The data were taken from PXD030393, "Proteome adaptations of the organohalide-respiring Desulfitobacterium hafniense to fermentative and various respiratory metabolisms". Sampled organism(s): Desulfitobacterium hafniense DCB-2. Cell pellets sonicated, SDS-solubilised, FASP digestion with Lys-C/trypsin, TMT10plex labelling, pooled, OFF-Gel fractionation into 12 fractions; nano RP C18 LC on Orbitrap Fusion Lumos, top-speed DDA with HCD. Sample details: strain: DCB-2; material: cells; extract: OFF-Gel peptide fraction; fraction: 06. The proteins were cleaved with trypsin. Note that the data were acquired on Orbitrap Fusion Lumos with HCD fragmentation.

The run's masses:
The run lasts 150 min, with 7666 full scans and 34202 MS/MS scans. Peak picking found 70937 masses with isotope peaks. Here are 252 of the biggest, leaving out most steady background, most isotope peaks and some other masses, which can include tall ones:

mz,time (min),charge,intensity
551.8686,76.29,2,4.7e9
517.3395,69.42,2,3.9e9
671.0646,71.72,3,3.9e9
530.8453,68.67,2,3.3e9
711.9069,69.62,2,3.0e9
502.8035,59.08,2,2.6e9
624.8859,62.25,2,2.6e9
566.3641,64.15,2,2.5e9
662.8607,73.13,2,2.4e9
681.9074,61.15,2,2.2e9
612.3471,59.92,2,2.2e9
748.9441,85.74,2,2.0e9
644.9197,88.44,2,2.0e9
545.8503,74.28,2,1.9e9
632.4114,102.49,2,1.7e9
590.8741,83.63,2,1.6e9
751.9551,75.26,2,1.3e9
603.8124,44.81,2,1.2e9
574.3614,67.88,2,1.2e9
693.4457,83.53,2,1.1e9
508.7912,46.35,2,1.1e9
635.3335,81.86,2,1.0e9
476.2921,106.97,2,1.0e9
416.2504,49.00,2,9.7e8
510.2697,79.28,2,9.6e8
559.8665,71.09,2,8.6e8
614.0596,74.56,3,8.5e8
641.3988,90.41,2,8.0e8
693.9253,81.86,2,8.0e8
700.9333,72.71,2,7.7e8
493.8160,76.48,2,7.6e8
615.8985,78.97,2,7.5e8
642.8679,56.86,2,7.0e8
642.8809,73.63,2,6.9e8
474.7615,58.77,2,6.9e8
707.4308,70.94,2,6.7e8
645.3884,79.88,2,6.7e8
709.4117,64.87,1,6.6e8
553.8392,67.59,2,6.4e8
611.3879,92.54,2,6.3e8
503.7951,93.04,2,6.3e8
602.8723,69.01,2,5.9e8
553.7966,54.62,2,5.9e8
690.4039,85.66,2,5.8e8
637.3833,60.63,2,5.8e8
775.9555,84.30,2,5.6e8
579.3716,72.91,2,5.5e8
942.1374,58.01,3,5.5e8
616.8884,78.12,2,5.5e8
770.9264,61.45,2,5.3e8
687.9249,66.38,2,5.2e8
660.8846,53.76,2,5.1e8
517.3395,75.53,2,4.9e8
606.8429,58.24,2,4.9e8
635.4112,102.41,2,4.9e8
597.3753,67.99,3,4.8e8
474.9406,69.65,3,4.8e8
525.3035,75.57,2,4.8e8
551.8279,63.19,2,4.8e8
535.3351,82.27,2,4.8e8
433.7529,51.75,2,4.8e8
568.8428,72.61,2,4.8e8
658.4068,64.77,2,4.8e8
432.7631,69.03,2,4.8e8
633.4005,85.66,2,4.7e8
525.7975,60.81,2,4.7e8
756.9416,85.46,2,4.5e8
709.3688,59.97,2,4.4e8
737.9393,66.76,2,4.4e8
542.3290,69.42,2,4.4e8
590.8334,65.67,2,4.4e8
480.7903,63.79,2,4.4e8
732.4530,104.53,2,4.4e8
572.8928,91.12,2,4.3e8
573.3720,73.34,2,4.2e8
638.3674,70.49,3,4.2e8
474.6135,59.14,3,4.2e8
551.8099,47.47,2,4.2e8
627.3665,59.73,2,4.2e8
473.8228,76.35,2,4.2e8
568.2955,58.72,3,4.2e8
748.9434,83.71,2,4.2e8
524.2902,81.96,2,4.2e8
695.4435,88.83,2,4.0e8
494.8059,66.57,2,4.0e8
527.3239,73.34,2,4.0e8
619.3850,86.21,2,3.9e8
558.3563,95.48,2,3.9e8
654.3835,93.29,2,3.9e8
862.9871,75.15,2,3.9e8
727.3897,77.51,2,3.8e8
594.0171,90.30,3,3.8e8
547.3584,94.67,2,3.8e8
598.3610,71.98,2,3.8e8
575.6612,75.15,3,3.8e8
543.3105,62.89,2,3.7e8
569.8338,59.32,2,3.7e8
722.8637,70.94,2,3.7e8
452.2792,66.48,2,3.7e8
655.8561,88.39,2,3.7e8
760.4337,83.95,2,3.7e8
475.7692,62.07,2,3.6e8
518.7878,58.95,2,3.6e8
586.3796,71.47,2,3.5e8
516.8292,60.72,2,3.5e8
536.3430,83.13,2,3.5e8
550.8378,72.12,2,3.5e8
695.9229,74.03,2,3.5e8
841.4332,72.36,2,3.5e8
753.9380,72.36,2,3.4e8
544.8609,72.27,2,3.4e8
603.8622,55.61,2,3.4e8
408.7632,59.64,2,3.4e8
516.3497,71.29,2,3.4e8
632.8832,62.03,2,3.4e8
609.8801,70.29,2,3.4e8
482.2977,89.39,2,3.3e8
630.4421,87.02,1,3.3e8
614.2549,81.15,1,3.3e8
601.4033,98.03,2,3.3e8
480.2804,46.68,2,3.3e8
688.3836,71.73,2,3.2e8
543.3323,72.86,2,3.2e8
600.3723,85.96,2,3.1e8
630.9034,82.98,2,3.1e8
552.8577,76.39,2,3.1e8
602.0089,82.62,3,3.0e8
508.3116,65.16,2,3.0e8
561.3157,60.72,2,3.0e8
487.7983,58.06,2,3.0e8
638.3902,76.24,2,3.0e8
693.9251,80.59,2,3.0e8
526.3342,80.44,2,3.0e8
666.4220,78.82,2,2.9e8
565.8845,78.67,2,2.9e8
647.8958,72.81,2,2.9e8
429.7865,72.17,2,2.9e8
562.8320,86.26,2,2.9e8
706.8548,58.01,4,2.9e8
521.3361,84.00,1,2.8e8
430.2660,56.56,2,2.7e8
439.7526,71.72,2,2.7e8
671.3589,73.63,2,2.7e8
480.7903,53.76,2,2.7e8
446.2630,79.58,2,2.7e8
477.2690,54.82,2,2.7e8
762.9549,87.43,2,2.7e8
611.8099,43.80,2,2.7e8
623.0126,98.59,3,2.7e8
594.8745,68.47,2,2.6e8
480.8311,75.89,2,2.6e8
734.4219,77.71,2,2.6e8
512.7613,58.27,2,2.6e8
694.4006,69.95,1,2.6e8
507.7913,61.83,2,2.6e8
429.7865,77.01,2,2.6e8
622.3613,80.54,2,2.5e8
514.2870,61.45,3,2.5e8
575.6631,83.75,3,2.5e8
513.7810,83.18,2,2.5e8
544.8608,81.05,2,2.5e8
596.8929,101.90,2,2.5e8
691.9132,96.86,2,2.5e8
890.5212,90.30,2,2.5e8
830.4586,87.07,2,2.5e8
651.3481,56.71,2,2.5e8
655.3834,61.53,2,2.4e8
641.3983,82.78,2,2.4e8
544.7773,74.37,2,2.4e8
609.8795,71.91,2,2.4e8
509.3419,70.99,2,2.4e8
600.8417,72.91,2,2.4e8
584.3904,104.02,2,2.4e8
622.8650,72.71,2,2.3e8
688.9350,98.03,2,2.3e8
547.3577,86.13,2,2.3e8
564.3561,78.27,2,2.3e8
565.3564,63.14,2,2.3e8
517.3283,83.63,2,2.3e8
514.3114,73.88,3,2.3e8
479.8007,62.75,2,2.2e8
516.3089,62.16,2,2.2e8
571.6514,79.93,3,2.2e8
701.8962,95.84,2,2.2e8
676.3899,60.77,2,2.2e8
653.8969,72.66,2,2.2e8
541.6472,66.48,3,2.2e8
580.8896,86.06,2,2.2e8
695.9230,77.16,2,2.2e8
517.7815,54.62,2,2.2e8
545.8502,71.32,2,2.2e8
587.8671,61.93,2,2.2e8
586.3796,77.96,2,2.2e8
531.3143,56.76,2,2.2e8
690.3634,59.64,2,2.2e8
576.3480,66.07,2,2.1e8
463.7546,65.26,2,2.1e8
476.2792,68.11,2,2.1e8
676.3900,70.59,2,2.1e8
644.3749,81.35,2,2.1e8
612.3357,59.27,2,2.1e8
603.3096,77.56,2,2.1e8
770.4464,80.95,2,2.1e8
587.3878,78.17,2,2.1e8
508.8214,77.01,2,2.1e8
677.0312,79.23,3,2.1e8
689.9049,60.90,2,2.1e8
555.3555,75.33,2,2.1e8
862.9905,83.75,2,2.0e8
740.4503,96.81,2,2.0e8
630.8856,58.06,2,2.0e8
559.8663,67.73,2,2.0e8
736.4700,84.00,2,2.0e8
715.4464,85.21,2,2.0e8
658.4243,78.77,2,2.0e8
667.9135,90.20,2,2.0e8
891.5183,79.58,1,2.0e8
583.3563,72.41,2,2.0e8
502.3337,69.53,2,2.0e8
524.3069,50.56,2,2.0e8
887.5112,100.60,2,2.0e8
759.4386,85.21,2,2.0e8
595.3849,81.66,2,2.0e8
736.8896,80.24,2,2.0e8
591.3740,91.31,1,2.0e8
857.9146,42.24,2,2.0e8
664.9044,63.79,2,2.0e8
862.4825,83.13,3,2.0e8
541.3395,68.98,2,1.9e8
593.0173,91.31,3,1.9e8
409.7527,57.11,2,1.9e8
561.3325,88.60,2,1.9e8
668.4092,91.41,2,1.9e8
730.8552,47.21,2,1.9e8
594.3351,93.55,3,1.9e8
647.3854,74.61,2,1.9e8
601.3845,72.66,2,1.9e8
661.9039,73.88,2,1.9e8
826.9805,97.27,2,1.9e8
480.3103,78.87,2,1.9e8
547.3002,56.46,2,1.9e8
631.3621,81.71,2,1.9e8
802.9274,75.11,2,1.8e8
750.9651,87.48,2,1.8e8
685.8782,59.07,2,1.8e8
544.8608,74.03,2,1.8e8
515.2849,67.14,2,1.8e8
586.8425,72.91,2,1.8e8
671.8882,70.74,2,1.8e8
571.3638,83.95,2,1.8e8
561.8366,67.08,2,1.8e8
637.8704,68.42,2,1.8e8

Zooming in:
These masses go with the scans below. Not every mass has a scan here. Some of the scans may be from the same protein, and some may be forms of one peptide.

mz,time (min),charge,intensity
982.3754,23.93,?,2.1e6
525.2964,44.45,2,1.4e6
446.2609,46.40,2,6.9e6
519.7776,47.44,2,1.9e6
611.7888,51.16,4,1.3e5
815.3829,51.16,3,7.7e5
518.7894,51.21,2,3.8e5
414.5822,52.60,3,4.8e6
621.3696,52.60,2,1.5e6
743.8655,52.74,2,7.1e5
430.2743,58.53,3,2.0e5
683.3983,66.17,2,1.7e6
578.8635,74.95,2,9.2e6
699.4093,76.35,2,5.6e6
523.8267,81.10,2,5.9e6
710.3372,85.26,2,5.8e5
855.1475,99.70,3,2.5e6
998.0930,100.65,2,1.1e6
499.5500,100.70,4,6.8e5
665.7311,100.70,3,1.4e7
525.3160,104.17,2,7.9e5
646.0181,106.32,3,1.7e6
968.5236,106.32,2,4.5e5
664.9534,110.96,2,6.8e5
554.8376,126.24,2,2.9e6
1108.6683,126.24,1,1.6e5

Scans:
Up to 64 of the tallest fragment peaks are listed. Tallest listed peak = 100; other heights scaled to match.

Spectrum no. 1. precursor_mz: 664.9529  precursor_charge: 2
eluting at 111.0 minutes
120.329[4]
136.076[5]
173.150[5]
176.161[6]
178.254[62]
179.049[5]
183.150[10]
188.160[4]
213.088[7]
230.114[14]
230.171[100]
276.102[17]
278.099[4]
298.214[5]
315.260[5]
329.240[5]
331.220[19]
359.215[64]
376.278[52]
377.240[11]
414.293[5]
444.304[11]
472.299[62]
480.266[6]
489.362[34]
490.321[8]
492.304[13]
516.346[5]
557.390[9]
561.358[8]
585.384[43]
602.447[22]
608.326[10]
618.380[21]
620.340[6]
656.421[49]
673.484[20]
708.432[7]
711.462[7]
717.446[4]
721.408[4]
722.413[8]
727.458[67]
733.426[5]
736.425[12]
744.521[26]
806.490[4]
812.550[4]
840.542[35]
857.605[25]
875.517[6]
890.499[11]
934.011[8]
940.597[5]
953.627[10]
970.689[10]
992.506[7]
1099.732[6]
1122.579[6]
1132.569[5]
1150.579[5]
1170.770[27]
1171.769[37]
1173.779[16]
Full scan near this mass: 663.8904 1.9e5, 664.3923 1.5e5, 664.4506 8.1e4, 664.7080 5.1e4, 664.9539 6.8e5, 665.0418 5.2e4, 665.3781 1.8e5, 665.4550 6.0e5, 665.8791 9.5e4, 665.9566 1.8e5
Explained peaks: y1 = 376.28, y2 = 489.36, y3 = 602.45, y4 = 673.48, y5 = 744.52, y6 = 857.61, y7 = 970.69, b1 = 359.22, b2 = 472.30, b3 = 585.38, b4 = 656.42, b5 = 727.46, b6 = 840.54, b7 = 953.63, a1 = 331.22, a2 = 444.30, a3 = 557.39, a6 = 812.55, LLA internal = 298.21, cleaved tag = 230.17
Shortlist:
1. [TMT6plex]-ELLAAIIK[TMT6plex]	99%
Source protein: Dihydrodipicolinate synthetase (Dhaf_1978, B8FRA3)

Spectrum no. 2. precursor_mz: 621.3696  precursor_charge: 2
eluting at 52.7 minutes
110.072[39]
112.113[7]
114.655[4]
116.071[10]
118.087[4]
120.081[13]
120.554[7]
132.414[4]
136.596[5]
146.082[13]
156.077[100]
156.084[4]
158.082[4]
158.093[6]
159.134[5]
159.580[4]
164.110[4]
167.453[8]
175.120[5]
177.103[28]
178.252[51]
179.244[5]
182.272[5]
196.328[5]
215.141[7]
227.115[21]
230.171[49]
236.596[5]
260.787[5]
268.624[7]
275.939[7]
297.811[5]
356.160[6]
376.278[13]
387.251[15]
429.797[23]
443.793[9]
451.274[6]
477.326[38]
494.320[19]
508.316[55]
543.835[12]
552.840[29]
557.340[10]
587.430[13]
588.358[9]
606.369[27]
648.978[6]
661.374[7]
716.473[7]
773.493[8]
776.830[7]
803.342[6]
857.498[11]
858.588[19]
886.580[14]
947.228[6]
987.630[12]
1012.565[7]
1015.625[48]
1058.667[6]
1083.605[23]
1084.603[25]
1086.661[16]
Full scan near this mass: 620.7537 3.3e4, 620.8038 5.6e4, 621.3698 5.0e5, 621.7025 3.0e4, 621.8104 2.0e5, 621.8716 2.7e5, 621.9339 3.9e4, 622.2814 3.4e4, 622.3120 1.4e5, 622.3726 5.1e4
Explained peaks: y1 = 156.08, y2 = 227.12, y3 = 356.16, b1 = 587.43, b2 = 716.47, b3 = 773.49, b4 = 886.58, b4 2+ = 443.79, b5 = 1015.63, b5 2+ = 508.32, b6 = 1086.66, b6 2+ = 543.84, a4 = 858.59, a5 = 987.63, a6 = 1058.67, H immonium = 110.07, cleaved tag = 230.17
Shortlist:
1. [TMT6plex]-K[TMT6plex]EGLEAH	98%
Source protein: Histidinol dehydrogenase (hisD, B8FP19)

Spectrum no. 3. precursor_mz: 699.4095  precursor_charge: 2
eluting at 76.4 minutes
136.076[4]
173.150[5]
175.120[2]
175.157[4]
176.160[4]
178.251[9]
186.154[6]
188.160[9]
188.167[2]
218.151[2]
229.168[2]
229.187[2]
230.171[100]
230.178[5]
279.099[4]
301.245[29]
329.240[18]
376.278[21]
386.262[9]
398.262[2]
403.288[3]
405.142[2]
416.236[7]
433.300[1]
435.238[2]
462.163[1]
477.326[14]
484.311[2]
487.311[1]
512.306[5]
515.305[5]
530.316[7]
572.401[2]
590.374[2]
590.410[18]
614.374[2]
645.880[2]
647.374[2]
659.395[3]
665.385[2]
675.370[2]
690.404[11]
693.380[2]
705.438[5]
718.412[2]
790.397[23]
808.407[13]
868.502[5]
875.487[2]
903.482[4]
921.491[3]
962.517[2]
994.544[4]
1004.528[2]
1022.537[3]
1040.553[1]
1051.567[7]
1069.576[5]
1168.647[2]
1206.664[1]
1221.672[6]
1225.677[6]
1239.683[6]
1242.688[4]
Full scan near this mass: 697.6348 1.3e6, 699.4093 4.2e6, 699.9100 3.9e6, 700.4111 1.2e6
Explained peaks: y1 = 376.28, y2 = 477.33, y3 = 590.41, y4 = 705.44, y5 = 868.50, b3 = 530.32, b4 = 693.38, b5 = 808.41, b6 = 921.49, b7 = 1022.54, y3-H2O = 572.40, b3-H2O = 512.31, b4-H2O = 675.37, b5-H2O = 790.40, b6-H2O = 903.48, b7-H2O = 1004.53, a4 = 665.39, a7 = 994.54, precursor-H2O 2+ = 690.40, Y immonium = 136.08, cleaved tag = 230.17
Shortlist:
1. [TMT6plex]-TAQYDLTK[TMT6plex]	70%
2. none of these	30%

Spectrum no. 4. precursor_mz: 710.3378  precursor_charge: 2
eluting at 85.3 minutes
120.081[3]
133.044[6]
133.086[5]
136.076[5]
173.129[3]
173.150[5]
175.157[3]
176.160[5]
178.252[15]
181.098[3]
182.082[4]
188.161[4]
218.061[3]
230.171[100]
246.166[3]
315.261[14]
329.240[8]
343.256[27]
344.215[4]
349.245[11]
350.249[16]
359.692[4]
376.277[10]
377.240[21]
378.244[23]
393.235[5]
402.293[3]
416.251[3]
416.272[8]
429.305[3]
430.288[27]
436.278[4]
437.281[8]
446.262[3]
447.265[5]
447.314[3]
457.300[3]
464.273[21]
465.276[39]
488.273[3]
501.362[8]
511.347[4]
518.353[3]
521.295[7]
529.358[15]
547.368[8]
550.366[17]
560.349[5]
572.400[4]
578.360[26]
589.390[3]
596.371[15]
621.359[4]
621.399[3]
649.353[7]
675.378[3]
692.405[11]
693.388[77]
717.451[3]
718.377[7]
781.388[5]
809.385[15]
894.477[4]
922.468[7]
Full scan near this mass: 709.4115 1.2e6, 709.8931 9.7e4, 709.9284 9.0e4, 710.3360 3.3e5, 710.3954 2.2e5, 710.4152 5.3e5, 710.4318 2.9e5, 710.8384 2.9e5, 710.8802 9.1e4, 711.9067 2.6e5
Explained peaks: y1 = 182.08, b1 = 393.24, b2 = 521.30, b3 = 649.35, b4 = 809.39, b5 = 922.47, a3 = 621.36, a4 = 781.39, a5 = 894.48, C(cam) immonium = 133.04, Y immonium = 136.08, cleaved tag = 230.17
Shortlist:
1. [TMT6plex]-YQQC[Carbamidomethyl]LVC[Carbamidomethyl]GY	75%
2. none of these	25%
Source protein: Putative formate dehydrogenase formation protein FdhE (Dhaf_4268, B8FUK3), if the peptide is right

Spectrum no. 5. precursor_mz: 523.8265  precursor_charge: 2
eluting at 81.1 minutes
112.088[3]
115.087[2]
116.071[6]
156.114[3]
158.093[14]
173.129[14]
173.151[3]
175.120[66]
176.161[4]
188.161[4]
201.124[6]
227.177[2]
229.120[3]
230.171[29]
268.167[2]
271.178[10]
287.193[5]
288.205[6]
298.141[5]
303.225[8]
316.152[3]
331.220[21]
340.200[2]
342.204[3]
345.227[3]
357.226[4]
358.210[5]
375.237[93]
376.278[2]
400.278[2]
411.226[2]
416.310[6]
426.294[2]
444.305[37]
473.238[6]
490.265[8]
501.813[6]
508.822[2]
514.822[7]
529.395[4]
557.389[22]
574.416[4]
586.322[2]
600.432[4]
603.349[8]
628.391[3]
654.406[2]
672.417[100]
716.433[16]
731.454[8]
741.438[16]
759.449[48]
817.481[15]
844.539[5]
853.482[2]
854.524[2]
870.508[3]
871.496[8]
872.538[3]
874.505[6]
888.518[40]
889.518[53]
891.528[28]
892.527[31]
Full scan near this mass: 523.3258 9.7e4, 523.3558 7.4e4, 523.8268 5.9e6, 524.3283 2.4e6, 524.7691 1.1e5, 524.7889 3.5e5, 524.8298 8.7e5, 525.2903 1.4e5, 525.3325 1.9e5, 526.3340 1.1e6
Explained peaks: y1 = 175.12, y2 = 288.21, y3 = 375.24, y4 = 490.27, y5 = 603.35, y6 = 716.43, b1 = 331.22, b2 = 444.31, b3 = 557.39, b4 = 672.42, b5 = 759.45, b6 = 872.54, y1-NH3 = 158.09, y2-NH3 = 271.18, y3-H2O = 357.23, y3-NH3 = 358.21, y4-NH3 = 473.24, y5-NH3 = 586.32, b2-H2O = 426.29, b4-H2O = 654.41, b5-H2O = 741.44, b6-H2O = 854.52, a1 = 303.23, a2 = 416.31, a3 = 529.40, a5 = 731.45, a6 = 844.54, precursor-H2O 2+ = 514.82, SI-CO internal = 173.13, SI internal = 201.12, LI internal = 227.18, ID internal = 229.12, IDS-H2O internal = 298.14, IDS internal = 316.15, LID internal = 342.20, R-NH3 immonium = 112.09, cleaved tag = 230.17
Shortlist:
1. [TMT6plex]-TLIDSIR	99%
Source protein: Stage 0 sporulation protein A homolog (Dhaf_2789, B8FX94)

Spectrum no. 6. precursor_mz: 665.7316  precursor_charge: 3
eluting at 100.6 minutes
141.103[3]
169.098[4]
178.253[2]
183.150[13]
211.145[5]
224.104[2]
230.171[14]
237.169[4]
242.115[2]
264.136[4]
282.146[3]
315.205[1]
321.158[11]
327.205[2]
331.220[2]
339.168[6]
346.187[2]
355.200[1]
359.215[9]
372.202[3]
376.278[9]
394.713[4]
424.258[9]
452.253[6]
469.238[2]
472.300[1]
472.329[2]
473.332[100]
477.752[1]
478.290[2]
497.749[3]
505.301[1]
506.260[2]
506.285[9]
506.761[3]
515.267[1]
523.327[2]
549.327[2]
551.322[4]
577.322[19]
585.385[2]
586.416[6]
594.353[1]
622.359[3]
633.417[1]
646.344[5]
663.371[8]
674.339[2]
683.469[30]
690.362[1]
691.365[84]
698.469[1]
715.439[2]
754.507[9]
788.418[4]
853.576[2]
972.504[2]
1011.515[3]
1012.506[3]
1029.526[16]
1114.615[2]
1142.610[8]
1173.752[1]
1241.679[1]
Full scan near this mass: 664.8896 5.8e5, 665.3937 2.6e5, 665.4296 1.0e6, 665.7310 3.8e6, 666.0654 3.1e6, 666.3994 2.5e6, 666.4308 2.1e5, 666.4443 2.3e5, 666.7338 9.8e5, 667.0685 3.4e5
Explained peaks: y1 = 376.28, y2 = 473.33, y2 2+ = 237.17, y3 = 586.42, y4 = 683.47, y5 = 754.51, y6 = 853.58, b1 = 359.22, b2 = 506.29, b3 = 577.32, b4 = 691.37, b5 = 788.42, b7 = 972.50, b8 = 1029.53, b9 = 1142.61, b10 = 1241.68, b4-NH3 = 674.34, b8-H2O = 1011.52, b8-NH3 = 1012.51, a1 = 331.22, a2 = 478.29, a3 = 549.33, a4 = 663.37, a9 = 1114.62, AP-CO internal = 141.10, AP internal = 169.10, PL-CO internal = 183.15, PL internal = 211.15, PSG-H2O internal = 224.10, PSG internal = 242.12, PPS-H2O internal = 264.14, PPS internal = 282.15, PPSG internal = 339.17, PSGL internal = 355.20, PPSGL internal = 452.25, PPSGLV internal = 551.32, cleaved tag = 230.17
Shortlist:
1. [TMT6plex]-EFANPPSGLVAPLPK[TMT6plex]	99%
Source protein: Spore germination protein-like protein (Dhaf_4218, B8FTY3)

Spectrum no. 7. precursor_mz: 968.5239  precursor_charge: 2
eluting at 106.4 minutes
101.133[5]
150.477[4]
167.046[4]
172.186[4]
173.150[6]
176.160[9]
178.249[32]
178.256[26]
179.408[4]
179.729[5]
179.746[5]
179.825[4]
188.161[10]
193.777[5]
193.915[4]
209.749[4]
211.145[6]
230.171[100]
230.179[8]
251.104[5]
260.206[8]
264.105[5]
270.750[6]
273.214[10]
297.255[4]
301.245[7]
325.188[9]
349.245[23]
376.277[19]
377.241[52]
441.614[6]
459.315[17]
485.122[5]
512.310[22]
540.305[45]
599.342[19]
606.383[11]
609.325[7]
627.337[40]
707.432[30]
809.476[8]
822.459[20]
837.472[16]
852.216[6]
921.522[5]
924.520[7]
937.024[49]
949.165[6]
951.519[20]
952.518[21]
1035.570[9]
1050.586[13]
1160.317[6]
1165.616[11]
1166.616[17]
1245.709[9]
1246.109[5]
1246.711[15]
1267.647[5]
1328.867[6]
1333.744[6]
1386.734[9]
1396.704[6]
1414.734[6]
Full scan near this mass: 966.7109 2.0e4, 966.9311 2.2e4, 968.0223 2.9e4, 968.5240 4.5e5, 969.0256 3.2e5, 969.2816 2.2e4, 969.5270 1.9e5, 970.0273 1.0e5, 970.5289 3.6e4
Explained peaks: y1 = 376.28, b1 = 377.24, b2 = 540.31, b3 = 627.34, b5 = 837.47, b6 = 951.52, b7 = 1050.59, b8 = 1165.62, y2-CH4SO = 459.32, y3-CH4SO = 606.38, y4-CH4SO = 707.43, y5-CH4SO = 822.46, y7-CH4SO = 1035.57, y9-CH4SO = 1245.71, b3-H2O = 609.33, b10-NH3 = 1396.70, a1 = 349.25, a2 = 512.31, a3 = 599.34, a5 = 809.48, PLN internal = 325.19, cleaved tag = 230.17, b6 13C = 952.52
Shortlist:
1. [TMT6plex]-FYSPLNVDTFM[Oxidation]K[TMT6plex]	99%
Source protein: Histidinol dehydrogenase (hisD, B8FP19)

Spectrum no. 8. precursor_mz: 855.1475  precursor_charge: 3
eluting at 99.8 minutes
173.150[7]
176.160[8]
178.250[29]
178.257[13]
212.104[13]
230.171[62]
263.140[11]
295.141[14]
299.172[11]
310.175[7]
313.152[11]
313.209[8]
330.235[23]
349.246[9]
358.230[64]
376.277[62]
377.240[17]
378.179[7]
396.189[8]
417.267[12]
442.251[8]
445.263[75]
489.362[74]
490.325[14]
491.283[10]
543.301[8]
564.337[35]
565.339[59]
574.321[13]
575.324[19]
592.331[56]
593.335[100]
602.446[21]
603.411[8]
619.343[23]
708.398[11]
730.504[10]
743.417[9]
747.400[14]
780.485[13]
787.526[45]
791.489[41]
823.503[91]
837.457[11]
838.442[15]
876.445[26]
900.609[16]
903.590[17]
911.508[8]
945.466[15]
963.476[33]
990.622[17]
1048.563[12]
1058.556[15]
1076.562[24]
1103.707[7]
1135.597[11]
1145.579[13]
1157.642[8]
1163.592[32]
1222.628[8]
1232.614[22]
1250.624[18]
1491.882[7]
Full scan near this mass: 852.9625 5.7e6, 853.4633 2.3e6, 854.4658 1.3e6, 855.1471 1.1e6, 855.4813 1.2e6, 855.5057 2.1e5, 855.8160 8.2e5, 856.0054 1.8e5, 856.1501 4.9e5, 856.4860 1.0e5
Explained peaks: y1 = 376.28, y2 = 489.36, y3 = 602.45, y4 = 730.50, y5 = 787.53, y6 = 900.61, b1 = 377.24, b2 = 491.28, b3 = 619.34, b4 = 747.40, b5 = 876.45, b6 = 963.48, b7 = 1076.56, b8 = 1163.59, b9 = 1250.62, b6-H2O = 945.47, b7-H2O = 1058.56, b8-H2O = 1145.58, b9-H2O = 1232.61, a1 = 349.25, a7 = 1048.56, a8 = 1135.60, a9 = 1222.63, PNT-H2O internal = 295.14, IGQ internal = 299.17, PNT internal = 313.15, cleaved tag = 230.17
Shortlist:
1. [TMT6plex]-FNQQESLSSPNTTIGQIIK[TMT6plex]	99%
Source protein: Primosome, DnaD subunit (Dhaf_2786, B8FX91)

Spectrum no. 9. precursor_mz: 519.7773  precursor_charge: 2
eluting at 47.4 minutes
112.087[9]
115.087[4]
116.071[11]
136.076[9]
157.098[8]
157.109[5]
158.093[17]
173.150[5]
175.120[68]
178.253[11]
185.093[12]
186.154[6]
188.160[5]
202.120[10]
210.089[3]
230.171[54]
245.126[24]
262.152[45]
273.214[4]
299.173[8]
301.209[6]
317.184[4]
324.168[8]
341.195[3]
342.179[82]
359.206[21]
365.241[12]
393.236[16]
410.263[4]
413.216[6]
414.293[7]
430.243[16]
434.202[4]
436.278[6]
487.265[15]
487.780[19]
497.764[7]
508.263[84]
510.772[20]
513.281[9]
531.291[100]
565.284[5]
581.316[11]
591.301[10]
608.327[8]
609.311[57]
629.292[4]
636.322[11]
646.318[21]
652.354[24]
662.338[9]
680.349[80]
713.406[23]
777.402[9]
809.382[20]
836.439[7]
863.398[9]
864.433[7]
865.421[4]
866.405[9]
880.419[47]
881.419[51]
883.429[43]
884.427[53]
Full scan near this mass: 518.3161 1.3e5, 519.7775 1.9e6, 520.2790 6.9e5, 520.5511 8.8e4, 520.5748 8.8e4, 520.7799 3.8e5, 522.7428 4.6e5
Explained peaks: y1 = 175.12, y2 = 262.15, y3 = 359.21, y4 = 430.24, y5 = 531.29, y6 = 646.32, b1 = 393.24, b2 = 508.26, b3 = 609.31, b4 = 680.35, b5 = 777.40, b6 = 864.43, y1-H2O = 157.11, y1-NH3 = 158.09, y2-NH3 = 245.13, y3-H2O = 341.20, y3-NH3 = 342.18, y4-NH3 = 413.22, y5-H2O = 513.28, y6-NH3 = 629.29, b3-H2O = 591.30, b4-H2O = 662.34, a1 = 365.24, a3 = 581.32, a4 = 652.35, a6 = 836.44, precursor-H2O 2+ = 510.77, PS-CO internal = 157.10, PS internal = 185.09, R-NH3 immonium = 112.09, Y immonium = 136.08, cleaved tag = 230.17
Shortlist:
1. [TMT6plex]-YDTAPSR	99%
Source protein: Stage 0 sporulation protein A homolog (Dhaf_3021, B8FZY3)

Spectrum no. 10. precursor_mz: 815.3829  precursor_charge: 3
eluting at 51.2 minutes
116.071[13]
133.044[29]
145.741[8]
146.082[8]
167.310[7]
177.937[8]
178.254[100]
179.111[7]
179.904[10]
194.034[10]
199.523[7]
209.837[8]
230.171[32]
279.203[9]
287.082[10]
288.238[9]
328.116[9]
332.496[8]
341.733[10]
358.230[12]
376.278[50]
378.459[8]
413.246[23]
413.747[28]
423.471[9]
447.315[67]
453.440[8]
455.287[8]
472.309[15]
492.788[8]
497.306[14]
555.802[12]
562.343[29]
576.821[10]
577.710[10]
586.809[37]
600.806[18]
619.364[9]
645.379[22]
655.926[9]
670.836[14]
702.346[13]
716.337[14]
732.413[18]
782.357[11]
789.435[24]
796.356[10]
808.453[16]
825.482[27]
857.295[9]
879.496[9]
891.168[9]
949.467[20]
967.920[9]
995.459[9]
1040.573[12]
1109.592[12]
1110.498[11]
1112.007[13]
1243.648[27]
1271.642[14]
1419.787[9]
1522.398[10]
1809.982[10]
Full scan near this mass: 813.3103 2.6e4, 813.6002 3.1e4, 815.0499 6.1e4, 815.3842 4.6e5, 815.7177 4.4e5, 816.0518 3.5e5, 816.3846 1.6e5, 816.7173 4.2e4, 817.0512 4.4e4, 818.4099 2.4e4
Explained peaks: y1 = 376.28, y2 = 447.32, y3 = 562.34, b1 = 358.23, b5 = 825.48, b5 2+ = 413.25, b8 = 1040.57, b9 2+ = 600.81, b10 = 1271.64, b11 2+ = 716.34, b12 2+ = 796.36, y4-CH4SO = 645.38, y5-CH4SO = 732.41, y6-CH4SO = 789.44, y7-CH4SO = 949.47, y7-H2O = 995.46, b2-NH3 = 497.31, b5-NH3 = 808.45, b6-NH3 = 879.50, a10 = 1243.65, C(cam) immonium = 133.04, cleaved tag = 230.17
Shortlist:
1. [TMT6plex]-QRPVDASGC[Carbamidomethyl]AC[Carbamidomethyl]C[Carbamidomethyl]GSM[Oxidation]DAK[TMT6plex]	99%
Source protein: Putative formate dehydrogenase formation protein FdhE (Dhaf_4268, B8FUK3)

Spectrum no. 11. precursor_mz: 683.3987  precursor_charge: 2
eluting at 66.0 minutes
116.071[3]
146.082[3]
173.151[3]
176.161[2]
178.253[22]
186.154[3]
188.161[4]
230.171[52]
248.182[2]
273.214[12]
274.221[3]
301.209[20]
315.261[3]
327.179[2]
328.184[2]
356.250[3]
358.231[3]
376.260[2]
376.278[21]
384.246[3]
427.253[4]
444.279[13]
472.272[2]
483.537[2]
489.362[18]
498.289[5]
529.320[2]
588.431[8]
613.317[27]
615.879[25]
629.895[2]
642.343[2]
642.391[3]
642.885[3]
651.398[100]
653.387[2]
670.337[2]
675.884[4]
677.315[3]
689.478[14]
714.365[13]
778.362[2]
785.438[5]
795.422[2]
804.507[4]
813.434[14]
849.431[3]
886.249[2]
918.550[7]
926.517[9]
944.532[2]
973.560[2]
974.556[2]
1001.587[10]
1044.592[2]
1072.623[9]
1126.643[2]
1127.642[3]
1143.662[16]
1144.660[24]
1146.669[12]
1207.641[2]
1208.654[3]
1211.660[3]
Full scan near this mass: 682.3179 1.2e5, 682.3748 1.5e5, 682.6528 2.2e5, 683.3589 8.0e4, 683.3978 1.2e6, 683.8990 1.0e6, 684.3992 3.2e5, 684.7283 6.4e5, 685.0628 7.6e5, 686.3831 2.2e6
Explained peaks: y1 = 376.28, y2 = 489.36, y3 = 588.43, y4 = 689.48, y5 = 804.51, y6 = 918.55, b1 = 301.21, b4 = 677.32, b5 = 778.36, y7-CH4SO = 1001.59, b2-CH4SO = 384.25, b3-CH4SO = 498.29, b4-CH4SO = 613.32, b5-CH4SO = 714.37, b6-CH4SO = 813.43, b7-CH4SO = 926.52, a1 = 273.21, precursor-CH4SO 2+ = 651.40, cleaved tag = 230.17
Shortlist:
1. [TMT6plex]-AM[Oxidation]NDTVLK[TMT6plex]	98%
Source protein: Dihydrodipicolinate synthetase (Dhaf_1978, B8FRA3)

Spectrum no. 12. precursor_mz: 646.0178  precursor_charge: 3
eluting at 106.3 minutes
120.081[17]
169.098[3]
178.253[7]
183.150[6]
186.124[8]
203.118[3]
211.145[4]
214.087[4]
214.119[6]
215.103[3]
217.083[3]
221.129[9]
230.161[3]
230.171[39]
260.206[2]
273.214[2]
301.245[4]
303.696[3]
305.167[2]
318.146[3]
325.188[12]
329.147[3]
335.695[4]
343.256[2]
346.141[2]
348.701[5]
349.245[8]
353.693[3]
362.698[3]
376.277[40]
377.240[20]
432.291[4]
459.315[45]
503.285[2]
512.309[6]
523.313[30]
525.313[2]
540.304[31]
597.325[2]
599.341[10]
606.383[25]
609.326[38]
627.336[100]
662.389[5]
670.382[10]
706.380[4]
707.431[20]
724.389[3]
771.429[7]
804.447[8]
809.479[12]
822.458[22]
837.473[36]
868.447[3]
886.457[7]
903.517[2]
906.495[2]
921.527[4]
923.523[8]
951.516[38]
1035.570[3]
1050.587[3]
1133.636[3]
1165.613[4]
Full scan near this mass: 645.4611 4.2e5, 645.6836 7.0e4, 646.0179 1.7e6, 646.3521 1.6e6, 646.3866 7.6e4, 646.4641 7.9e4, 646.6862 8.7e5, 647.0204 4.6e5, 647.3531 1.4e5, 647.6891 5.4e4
Same neutral mass as scan 7, in a different charge state and at about the same time. Shared peaks include scan 7's b1, b2, b3, b5, b6, b7, b8 and y1.
Explained peaks: y1 = 376.28, y2 = 523.31, y3 = 670.38, y3 2+ = 335.70, y4 = 771.43, y5 = 886.46, b1 = 377.24, b2 = 540.30, b3 = 627.34, b4 = 724.39, b5 = 837.47, b6 = 951.52, b7 = 1050.59, b8 = 1165.61, y2-CH4SO = 459.32, y3-CH4SO = 606.38, y3-CH4SO 2+ = 303.70, y4-CH4SO = 707.43, y5-CH4SO = 822.46, y5-H2O = 868.45, y6-CH4SO = 921.53, y7-CH4SO = 1035.57, b3-H2O = 609.33, b4-H2O = 706.38, a1 = 349.25, a2 = 512.31, a3 = 599.34, a5 = 809.48, a6 = 923.52, PL-CO internal = 183.15, NV-CO internal = 186.12, PL internal = 211.15, NV internal = 214.12, VD internal = 215.10, DT internal = 217.08, PLN internal = 325.19, NVD internal = 329.15, F immonium = 120.08, cleaved tag = 230.17
Shortlist:
1. [TMT6plex]-FYSPLNVDTFM[Oxidation]K[TMT6plex]	99%
Source protein: Histidinol dehydrogenase (hisD, B8FP19)

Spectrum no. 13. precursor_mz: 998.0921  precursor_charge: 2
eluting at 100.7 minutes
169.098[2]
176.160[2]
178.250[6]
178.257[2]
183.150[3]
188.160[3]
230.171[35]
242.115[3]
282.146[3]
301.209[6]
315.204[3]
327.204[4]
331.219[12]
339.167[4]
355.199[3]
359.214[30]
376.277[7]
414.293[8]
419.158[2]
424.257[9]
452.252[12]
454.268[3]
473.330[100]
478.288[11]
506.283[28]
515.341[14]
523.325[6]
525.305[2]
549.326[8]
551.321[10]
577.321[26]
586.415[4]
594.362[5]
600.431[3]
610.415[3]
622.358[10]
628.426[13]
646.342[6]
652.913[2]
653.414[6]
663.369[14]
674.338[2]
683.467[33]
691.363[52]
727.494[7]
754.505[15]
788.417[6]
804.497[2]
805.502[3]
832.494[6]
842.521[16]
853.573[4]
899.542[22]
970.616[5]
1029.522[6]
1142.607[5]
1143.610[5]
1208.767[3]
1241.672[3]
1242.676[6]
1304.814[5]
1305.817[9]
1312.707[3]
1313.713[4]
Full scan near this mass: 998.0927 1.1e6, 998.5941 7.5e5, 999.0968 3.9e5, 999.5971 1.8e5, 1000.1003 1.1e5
Same neutral mass as scan 6, in a different charge state and at about the same time. Recurring here: scan 6's b9, b10, y1, y2, y3, y4, y5 and y6.
Explained peaks: y1 = 376.28, y2 = 473.33, y3 = 586.42, y4 = 683.47, y5 = 754.51, y6 = 853.57, y11 = 1304.81, y11 2+ = 652.91, b1 = 359.21, b2 = 506.28, b3 = 577.32, b4 = 691.36, b5 = 788.42, b8 = 1029.52, b9 = 1142.61, b10 = 1241.67, b11 = 1312.71, b4-NH3 = 674.34, a1 = 331.22, a2 = 478.29, a3 = 549.33, a4 = 663.37, AP internal = 169.10, PSG internal = 242.12, PPS internal = 282.15, PPSG internal = 339.17, PSGL internal = 355.20, PPSGL internal = 452.25, PSGLV internal = 454.27, PSGLVA internal = 525.31, PPSGLV internal = 551.32, cleaved tag = 230.17, b9 13C = 1143.61, b11 13C = 1313.71
Shortlist:
1. [TMT6plex]-EFANPPSGLVAPLPK[TMT6plex]	99%
Source protein: Spore germination protein-like protein (Dhaf_4218, B8FTY3)

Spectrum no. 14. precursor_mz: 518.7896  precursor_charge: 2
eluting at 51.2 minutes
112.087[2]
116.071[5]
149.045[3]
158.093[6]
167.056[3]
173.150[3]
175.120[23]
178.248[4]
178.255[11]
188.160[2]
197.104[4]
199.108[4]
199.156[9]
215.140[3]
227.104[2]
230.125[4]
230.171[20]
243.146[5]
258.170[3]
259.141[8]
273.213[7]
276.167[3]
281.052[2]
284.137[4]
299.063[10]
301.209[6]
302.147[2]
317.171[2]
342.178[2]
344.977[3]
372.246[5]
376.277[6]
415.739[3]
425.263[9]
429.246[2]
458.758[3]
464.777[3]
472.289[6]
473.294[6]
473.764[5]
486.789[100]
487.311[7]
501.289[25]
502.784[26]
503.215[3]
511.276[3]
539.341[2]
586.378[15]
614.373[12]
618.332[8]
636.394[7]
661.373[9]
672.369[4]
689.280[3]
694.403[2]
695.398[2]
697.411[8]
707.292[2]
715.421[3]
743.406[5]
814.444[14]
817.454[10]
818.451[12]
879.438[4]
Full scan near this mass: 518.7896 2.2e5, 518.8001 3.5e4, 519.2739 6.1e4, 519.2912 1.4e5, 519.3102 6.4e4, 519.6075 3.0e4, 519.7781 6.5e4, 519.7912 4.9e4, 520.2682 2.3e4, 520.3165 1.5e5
Explained peaks: y1 = 175.12, y2 = 276.17, b1 = 301.21, b2 = 372.25, b3 = 501.29, b4 = 614.37, y1-NH3 = 158.09, y2-NH3 = 259.14, y4-CH4SO = 472.29, y6-CH4SO = 672.37, b5-CH4SO = 697.41, b5-H2O = 743.41, a1 = 273.21, a3 = 473.29, a4 = 586.38, precursor-CH4SO 2+ = 486.79, R-NH3 immonium = 112.09, cleaved tag = 230.17
Shortlist:
1. [TMT6plex]-AAEIM[Oxidation]TR	98%
Source protein: Circadian input-output histidine kinase CikA (Dhaf_4541, B8FWP4)

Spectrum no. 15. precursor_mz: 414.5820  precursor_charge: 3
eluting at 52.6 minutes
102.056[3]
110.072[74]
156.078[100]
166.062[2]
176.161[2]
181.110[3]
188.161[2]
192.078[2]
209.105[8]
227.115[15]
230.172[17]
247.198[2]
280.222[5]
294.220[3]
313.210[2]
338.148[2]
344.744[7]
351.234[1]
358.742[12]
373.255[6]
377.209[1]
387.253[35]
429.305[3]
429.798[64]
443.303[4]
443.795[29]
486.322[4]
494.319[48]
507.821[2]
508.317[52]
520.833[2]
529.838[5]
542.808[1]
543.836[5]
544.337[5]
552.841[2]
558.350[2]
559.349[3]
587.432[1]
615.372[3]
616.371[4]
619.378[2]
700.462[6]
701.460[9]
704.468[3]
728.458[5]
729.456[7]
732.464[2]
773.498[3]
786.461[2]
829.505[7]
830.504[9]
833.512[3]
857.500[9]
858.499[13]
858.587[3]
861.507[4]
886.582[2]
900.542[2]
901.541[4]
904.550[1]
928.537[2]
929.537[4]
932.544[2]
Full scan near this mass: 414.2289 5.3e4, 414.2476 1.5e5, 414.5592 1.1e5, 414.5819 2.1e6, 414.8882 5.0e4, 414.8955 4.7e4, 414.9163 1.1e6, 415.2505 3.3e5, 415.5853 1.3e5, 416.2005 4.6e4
Same neutral mass as scan 2, in a different charge state and at about the same time. The peaks in common include that scan's b1, b3, b4, b4 2+, b5 2+, b6 2+, y1 and y2.
Explained peaks: y1 = 156.08, y2 = 227.12, b1 = 587.43, b1 2+ = 294.22, b2 2+ = 358.74, b3 = 773.50, b3 2+ = 387.25, b4 = 886.58, b4 2+ = 443.80, b5 2+ = 508.32, b6 2+ = 543.84, y2-H2O = 209.11, y3-H2O = 338.15, a4 = 858.59, E immonium = 102.06, H immonium = 110.07, cleaved tag = 230.17, b6 2+ 13C = 544.34
Shortlist:
1. [TMT6plex]-K[TMT6plex]EGLEAH	98%
Source protein: Histidinol dehydrogenase (hisD, B8FP19)

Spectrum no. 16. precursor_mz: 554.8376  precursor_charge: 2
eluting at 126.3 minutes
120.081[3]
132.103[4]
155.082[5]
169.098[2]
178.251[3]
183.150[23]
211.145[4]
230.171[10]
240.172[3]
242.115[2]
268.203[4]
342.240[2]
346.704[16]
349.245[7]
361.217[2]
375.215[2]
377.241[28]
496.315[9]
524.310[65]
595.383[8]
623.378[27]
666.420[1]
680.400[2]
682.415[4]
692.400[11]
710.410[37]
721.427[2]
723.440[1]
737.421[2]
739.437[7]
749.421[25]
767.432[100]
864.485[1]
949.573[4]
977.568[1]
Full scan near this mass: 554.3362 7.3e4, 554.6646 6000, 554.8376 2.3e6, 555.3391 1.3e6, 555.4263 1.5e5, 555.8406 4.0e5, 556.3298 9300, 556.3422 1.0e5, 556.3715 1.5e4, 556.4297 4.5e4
Explained peaks: y1 = 132.10, y3 = 342.24, b1 = 377.24, b2 = 524.31, b3 = 623.38, b4 = 710.41, b5 = 767.43, b6 = 864.49, b7 = 977.57, b4-H2O = 692.40, b5-H2O = 749.42, a1 = 349.25, a2 = 496.32, a3 = 595.38, a4 = 682.42, a5 = 739.44, a7 = 949.57, GP internal = 155.08, PI-CO internal = 183.15, PI internal = 211.15, SGP internal = 242.12, F immonium = 120.08, cleaved tag = 230.17
Shortlist:
1. [TMT6plex]-FFVSGPIL	99%
Source protein: Glucose-6-phosphate isomerase (pgi, B8G1G1)

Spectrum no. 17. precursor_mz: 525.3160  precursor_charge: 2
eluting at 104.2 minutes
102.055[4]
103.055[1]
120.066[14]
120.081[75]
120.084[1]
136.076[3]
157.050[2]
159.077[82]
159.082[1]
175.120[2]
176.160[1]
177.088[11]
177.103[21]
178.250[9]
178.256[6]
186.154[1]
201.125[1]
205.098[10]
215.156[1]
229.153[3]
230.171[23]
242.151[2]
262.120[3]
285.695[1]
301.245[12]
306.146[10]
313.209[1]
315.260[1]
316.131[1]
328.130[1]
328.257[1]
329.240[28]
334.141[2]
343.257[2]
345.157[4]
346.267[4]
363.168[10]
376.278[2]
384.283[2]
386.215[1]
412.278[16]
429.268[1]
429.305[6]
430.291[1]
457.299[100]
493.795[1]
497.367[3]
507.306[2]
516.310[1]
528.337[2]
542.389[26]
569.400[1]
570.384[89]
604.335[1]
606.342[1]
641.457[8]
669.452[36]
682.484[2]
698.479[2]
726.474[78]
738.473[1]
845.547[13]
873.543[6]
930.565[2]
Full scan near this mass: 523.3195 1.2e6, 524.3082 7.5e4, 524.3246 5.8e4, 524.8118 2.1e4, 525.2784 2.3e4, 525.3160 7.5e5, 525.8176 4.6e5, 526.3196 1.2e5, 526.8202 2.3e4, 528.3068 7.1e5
Explained peaks: y1 = 120.07, y2 = 177.09, b1 = 329.24, b2 = 457.30, b3 = 570.38, b4 = 669.45, b5 = 726.47, b6 = 873.54, b7 = 930.57, y1-H2O = 102.06, y2-H2O = 159.08, y3-H2O = 306.15, y4-H2O = 363.17, a1 = 301.25, a2 = 429.31, a3 = 542.39, a4 = 641.46, a5 = 698.48, a6 = 845.55, precursor-H2O 2+ = 516.31, GF-CO internal = 177.10, GF internal = 205.10, QL internal = 242.15, GFG internal = 262.12, F immonium = 120.08, cleaved tag = 230.17
Shortlist:
1. [TMT6plex]-VQLVGFGT	99%
Source protein: Histone family protein DNA-binding protein (Dhaf_0135, B8FZC1)

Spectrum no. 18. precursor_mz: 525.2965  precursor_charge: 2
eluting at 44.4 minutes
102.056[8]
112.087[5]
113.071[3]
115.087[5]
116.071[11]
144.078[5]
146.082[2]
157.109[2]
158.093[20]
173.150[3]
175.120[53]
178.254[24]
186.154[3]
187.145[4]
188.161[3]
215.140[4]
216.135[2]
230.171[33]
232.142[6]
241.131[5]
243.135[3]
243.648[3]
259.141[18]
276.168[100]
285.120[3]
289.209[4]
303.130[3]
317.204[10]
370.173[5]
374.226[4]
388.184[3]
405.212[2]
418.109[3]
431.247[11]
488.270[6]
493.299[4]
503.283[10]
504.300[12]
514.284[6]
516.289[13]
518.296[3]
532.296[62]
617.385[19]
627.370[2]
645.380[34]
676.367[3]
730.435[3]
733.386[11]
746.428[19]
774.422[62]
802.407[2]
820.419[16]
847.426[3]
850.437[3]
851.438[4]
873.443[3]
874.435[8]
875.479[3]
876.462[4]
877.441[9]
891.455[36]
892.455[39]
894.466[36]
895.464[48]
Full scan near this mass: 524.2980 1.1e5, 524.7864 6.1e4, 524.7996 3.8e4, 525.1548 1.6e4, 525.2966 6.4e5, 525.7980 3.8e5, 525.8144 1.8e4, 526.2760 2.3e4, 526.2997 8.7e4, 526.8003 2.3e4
Explained peaks: y1 = 175.12, y2 = 276.17, y3 = 405.21, y4 = 518.30, y6 = 676.37, y7 = 733.39, b1 = 317.20, b2 = 374.23, b3 = 431.25, b4 = 532.30, b5 = 645.38, b6 = 774.42, b7 = 875.48, y1-H2O = 157.11, y1-NH3 = 158.09, y2-NH3 = 259.14, y3-NH3 = 388.18, b4-H2O = 514.28, b5-H2O = 627.37, a1 = 289.21, a4 = 504.30, a5 = 617.39, a6 = 746.43, precursor-H2O 2+ = 516.29, TI-CO internal = 187.15, TI internal = 215.14, IE internal = 243.14, E immonium = 102.06, R-NH3 immonium = 112.09, cleaved tag = 230.17
Shortlist:
1. [TMT6plex]-SGGTIETR	99%
Source protein: Glucose-6-phosphate isomerase (pgi, B8G1G1)

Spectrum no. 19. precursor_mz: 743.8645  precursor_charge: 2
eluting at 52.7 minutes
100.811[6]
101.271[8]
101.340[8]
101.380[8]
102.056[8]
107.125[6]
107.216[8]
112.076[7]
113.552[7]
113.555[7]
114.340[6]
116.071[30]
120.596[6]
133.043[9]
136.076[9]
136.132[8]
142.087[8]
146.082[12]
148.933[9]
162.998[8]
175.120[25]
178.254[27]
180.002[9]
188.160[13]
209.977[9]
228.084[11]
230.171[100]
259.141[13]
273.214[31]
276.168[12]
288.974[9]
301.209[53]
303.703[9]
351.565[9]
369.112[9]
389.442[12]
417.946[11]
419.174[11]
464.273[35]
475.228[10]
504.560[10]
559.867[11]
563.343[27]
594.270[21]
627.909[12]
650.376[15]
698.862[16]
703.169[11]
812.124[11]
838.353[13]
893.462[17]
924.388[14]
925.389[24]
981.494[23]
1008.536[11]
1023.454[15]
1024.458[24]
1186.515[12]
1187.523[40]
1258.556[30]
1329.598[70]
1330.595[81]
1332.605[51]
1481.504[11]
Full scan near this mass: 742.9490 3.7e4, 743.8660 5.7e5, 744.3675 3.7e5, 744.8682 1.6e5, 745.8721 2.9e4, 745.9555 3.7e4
Explained peaks: y1 = 175.12, y2 = 276.17, y5 = 594.27, y8 = 924.39, y9 = 1023.45, y10 = 1186.52, b1 = 301.21, b2 = 464.27, b3 = 563.34, b4 = 650.38, b6 = 893.46, y2-NH3 = 259.14, a1 = 273.21, E immonium = 102.06, C(cam) immonium = 133.04, Y immonium = 136.08, cleaved tag = 230.17
Shortlist:
1. [TMT6plex]-AYVSNESAC[Carbamidomethyl]TR	99%
Source protein: 4Fe-4S ferredoxin iron-sulfur binding domain protein (Dhaf_1530, B8FP57)

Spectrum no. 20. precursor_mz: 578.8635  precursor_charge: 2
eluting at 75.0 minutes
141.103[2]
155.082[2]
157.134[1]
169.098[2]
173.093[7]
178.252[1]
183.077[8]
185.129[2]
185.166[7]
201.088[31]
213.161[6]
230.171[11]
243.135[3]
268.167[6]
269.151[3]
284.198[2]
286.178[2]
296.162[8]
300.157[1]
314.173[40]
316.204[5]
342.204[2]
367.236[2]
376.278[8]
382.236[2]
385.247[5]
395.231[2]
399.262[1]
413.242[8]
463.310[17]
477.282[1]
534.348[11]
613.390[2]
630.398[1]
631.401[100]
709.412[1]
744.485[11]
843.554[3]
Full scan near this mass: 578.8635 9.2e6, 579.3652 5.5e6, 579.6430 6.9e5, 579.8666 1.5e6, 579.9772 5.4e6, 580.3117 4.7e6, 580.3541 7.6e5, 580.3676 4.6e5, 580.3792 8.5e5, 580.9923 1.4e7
Explained peaks: y1 = 376.28, y2 = 463.31, y3 = 534.35, y4 = 631.40, y4 2+ = 316.20, y5 = 744.49, y6 = 843.55, b2 = 201.09, b3 = 314.17, b4 = 413.24, y4-H2O = 613.39, b2-H2O = 183.08, b3-H2O = 296.16, b4-H2O = 395.23, a2 = 173.09, a3 = 286.18, a4 = 385.25, PA-CO internal = 141.10, AI-CO internal = 157.13, PA internal = 169.10, AI internal = 185.13, IV-CO internal = 185.17, IV internal = 213.16, AIV internal = 284.20, cleaved tag = 230.17
Shortlist:
1. EAIVIPASK[TMT6plex]	99%
Source protein: Histone family protein DNA-binding protein (Dhaf_0135, B8FZC1)

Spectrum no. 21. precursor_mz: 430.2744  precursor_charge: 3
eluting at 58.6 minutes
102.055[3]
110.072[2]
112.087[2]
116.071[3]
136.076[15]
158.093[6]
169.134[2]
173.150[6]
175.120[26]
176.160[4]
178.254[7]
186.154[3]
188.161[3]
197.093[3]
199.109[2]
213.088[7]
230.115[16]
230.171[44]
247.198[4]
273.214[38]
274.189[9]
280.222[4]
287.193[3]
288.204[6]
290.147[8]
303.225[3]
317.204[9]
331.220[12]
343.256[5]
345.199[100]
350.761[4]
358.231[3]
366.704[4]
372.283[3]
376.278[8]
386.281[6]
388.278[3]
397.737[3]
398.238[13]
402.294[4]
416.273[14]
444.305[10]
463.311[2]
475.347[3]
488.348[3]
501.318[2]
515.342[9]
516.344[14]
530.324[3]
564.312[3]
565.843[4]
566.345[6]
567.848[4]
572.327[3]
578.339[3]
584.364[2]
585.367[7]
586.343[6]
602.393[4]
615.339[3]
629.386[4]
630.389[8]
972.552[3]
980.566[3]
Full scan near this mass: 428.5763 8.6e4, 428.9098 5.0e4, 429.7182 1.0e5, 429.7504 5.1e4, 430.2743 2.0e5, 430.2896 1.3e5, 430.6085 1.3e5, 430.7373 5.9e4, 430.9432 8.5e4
Explained peaks: y1 = 175.12, y2 = 290.15, b2 2+ = 350.76, b3 2+ = 386.28, y1-NH3 = 158.09, E immonium = 102.06, R-NH3 immonium = 112.09, cleaved tag = 230.17
Shortlist:
1. [TMT6plex]-K[TMT6plex]LAVEDR	40%
2. none of these	60%
Source protein: Stage 0 sporulation protein A homolog (Dhaf_2789, B8FX94), if the peptide is right

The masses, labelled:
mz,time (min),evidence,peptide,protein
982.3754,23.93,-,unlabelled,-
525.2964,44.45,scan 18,[TMT6plex]-SGGTIETR,pgi
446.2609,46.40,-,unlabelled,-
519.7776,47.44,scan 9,[TMT6plex]-YDTAPSR,Stage 0 sporulation protein A homolog (B8FZY3)
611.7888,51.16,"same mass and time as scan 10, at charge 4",[TMT6plex]-QRPVDASGC[Carbamidomethyl]AC[Carbamidomethyl]C[Carbamidomethyl]GSM[Oxidation]DAK[TMT6plex],Putative formate dehydrogenase formation protein FdhE (B8FUK3)
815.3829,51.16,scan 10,[TMT6plex]-QRPVDASGC[Carbamidomethyl]AC[Carbamidomethyl]C[Carbamidomethyl]GSM[Oxidation]DAK[TMT6plex],Putative formate dehydrogenase formation protein FdhE (B8FUK3)
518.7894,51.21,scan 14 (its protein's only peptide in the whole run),[TMT6plex]-AAEIM[Oxidation]TR,Circadian input-output histidine kinase CikA (B8FWP4) (rests on one peptide)
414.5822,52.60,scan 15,[TMT6plex]-K[TMT6plex]EGLEAH,hisD
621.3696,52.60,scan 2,[TMT6plex]-K[TMT6plex]EGLEAH,hisD
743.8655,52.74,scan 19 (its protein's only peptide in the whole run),[TMT6plex]-AYVSNESAC[Carbamidomethyl]TR,4Fe-4S ferredoxin iron-sulfur binding domain protein (B8FP57) (rests on one peptide)
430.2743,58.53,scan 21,[TMT6plex]-K[TMT6plex]LAVEDR (only a guess),"Stage 0 sporulation protein A homolog (B8FX94), if the peptide is right"
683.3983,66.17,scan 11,[TMT6plex]-AM[Oxidation]NDTVLK[TMT6plex],Dihydrodipicolinate synthetase (B8FRA3)
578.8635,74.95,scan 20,EAIVIPASK[TMT6plex],Histone family protein DNA-binding protein (B8FZC1)
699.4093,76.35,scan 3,[TMT6plex]-TAQYDLTK[TMT6plex] (uncertain),-
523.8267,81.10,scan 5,[TMT6plex]-TLIDSIR,Stage 0 sporulation protein A homolog (B8FX94)
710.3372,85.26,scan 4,[TMT6plex]-YQQC[Carbamidomethyl]LVC[Carbamidomethyl]GY (uncertain),"Putative formate dehydrogenase formation protein FdhE (B8FUK3), if the peptide is right"
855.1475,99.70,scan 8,[TMT6plex]-FNQQESLSSPNTTIGQIIK[TMT6plex],"Primosome, DnaD subunit (B8FX91)"
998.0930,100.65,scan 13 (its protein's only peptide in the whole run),[TMT6plex]-EFANPPSGLVAPLPK[TMT6plex],Spore germination protein-like protein (B8FTY3) (rests on one peptide)
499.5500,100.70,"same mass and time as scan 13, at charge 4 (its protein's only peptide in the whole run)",[TMT6plex]-EFANPPSGLVAPLPK[TMT6plex],Spore germination protein-like protein (B8FTY3) (rests on one peptide)
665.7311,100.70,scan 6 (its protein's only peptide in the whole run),[TMT6plex]-EFANPPSGLVAPLPK[TMT6plex],Spore germination protein-like protein (B8FTY3) (rests on one peptide)
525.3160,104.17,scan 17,[TMT6plex]-VQLVGFGT,Histone family protein DNA-binding protein (B8FZC1)
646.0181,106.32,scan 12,[TMT6plex]-FYSPLNVDTFM[Oxidation]K[TMT6plex],hisD
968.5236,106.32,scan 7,[TMT6plex]-FYSPLNVDTFM[Oxidation]K[TMT6plex],hisD
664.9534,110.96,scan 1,[TMT6plex]-ELLAAIIK[TMT6plex],Dihydrodipicolinate synthetase (B8FRA3)
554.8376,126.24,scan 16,[TMT6plex]-FFVSGPIL,pgi
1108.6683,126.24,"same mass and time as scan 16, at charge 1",[TMT6plex]-FFVSGPIL,pgi

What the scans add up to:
- Scans 1 and 11: 2 peptides of Dihydrodipicolinate synthetase (Dhaf_1978, B8FRA3). These scans cover residues 112-119 and 282-289 of its 296 residues.
- Scans 2, 7, 12 and 15: 2 peptides of Histidinol dehydrogenase (hisD, B8FP19). These scans cover residues 374-385 and 410-416 of its 426 residues.
- Scans 16 and 18: 2 peptides of Glucose-6-phosphate isomerase (pgi, B8G1G1). These scans cover residues 178-185 and 526-533 of its 533 residues.
- Scans 17 and 20: 2 peptides of Histone family protein DNA-binding protein (Dhaf_0135, B8FZC1). These scans cover residues 42-49 and 67-75 of its 91 residues.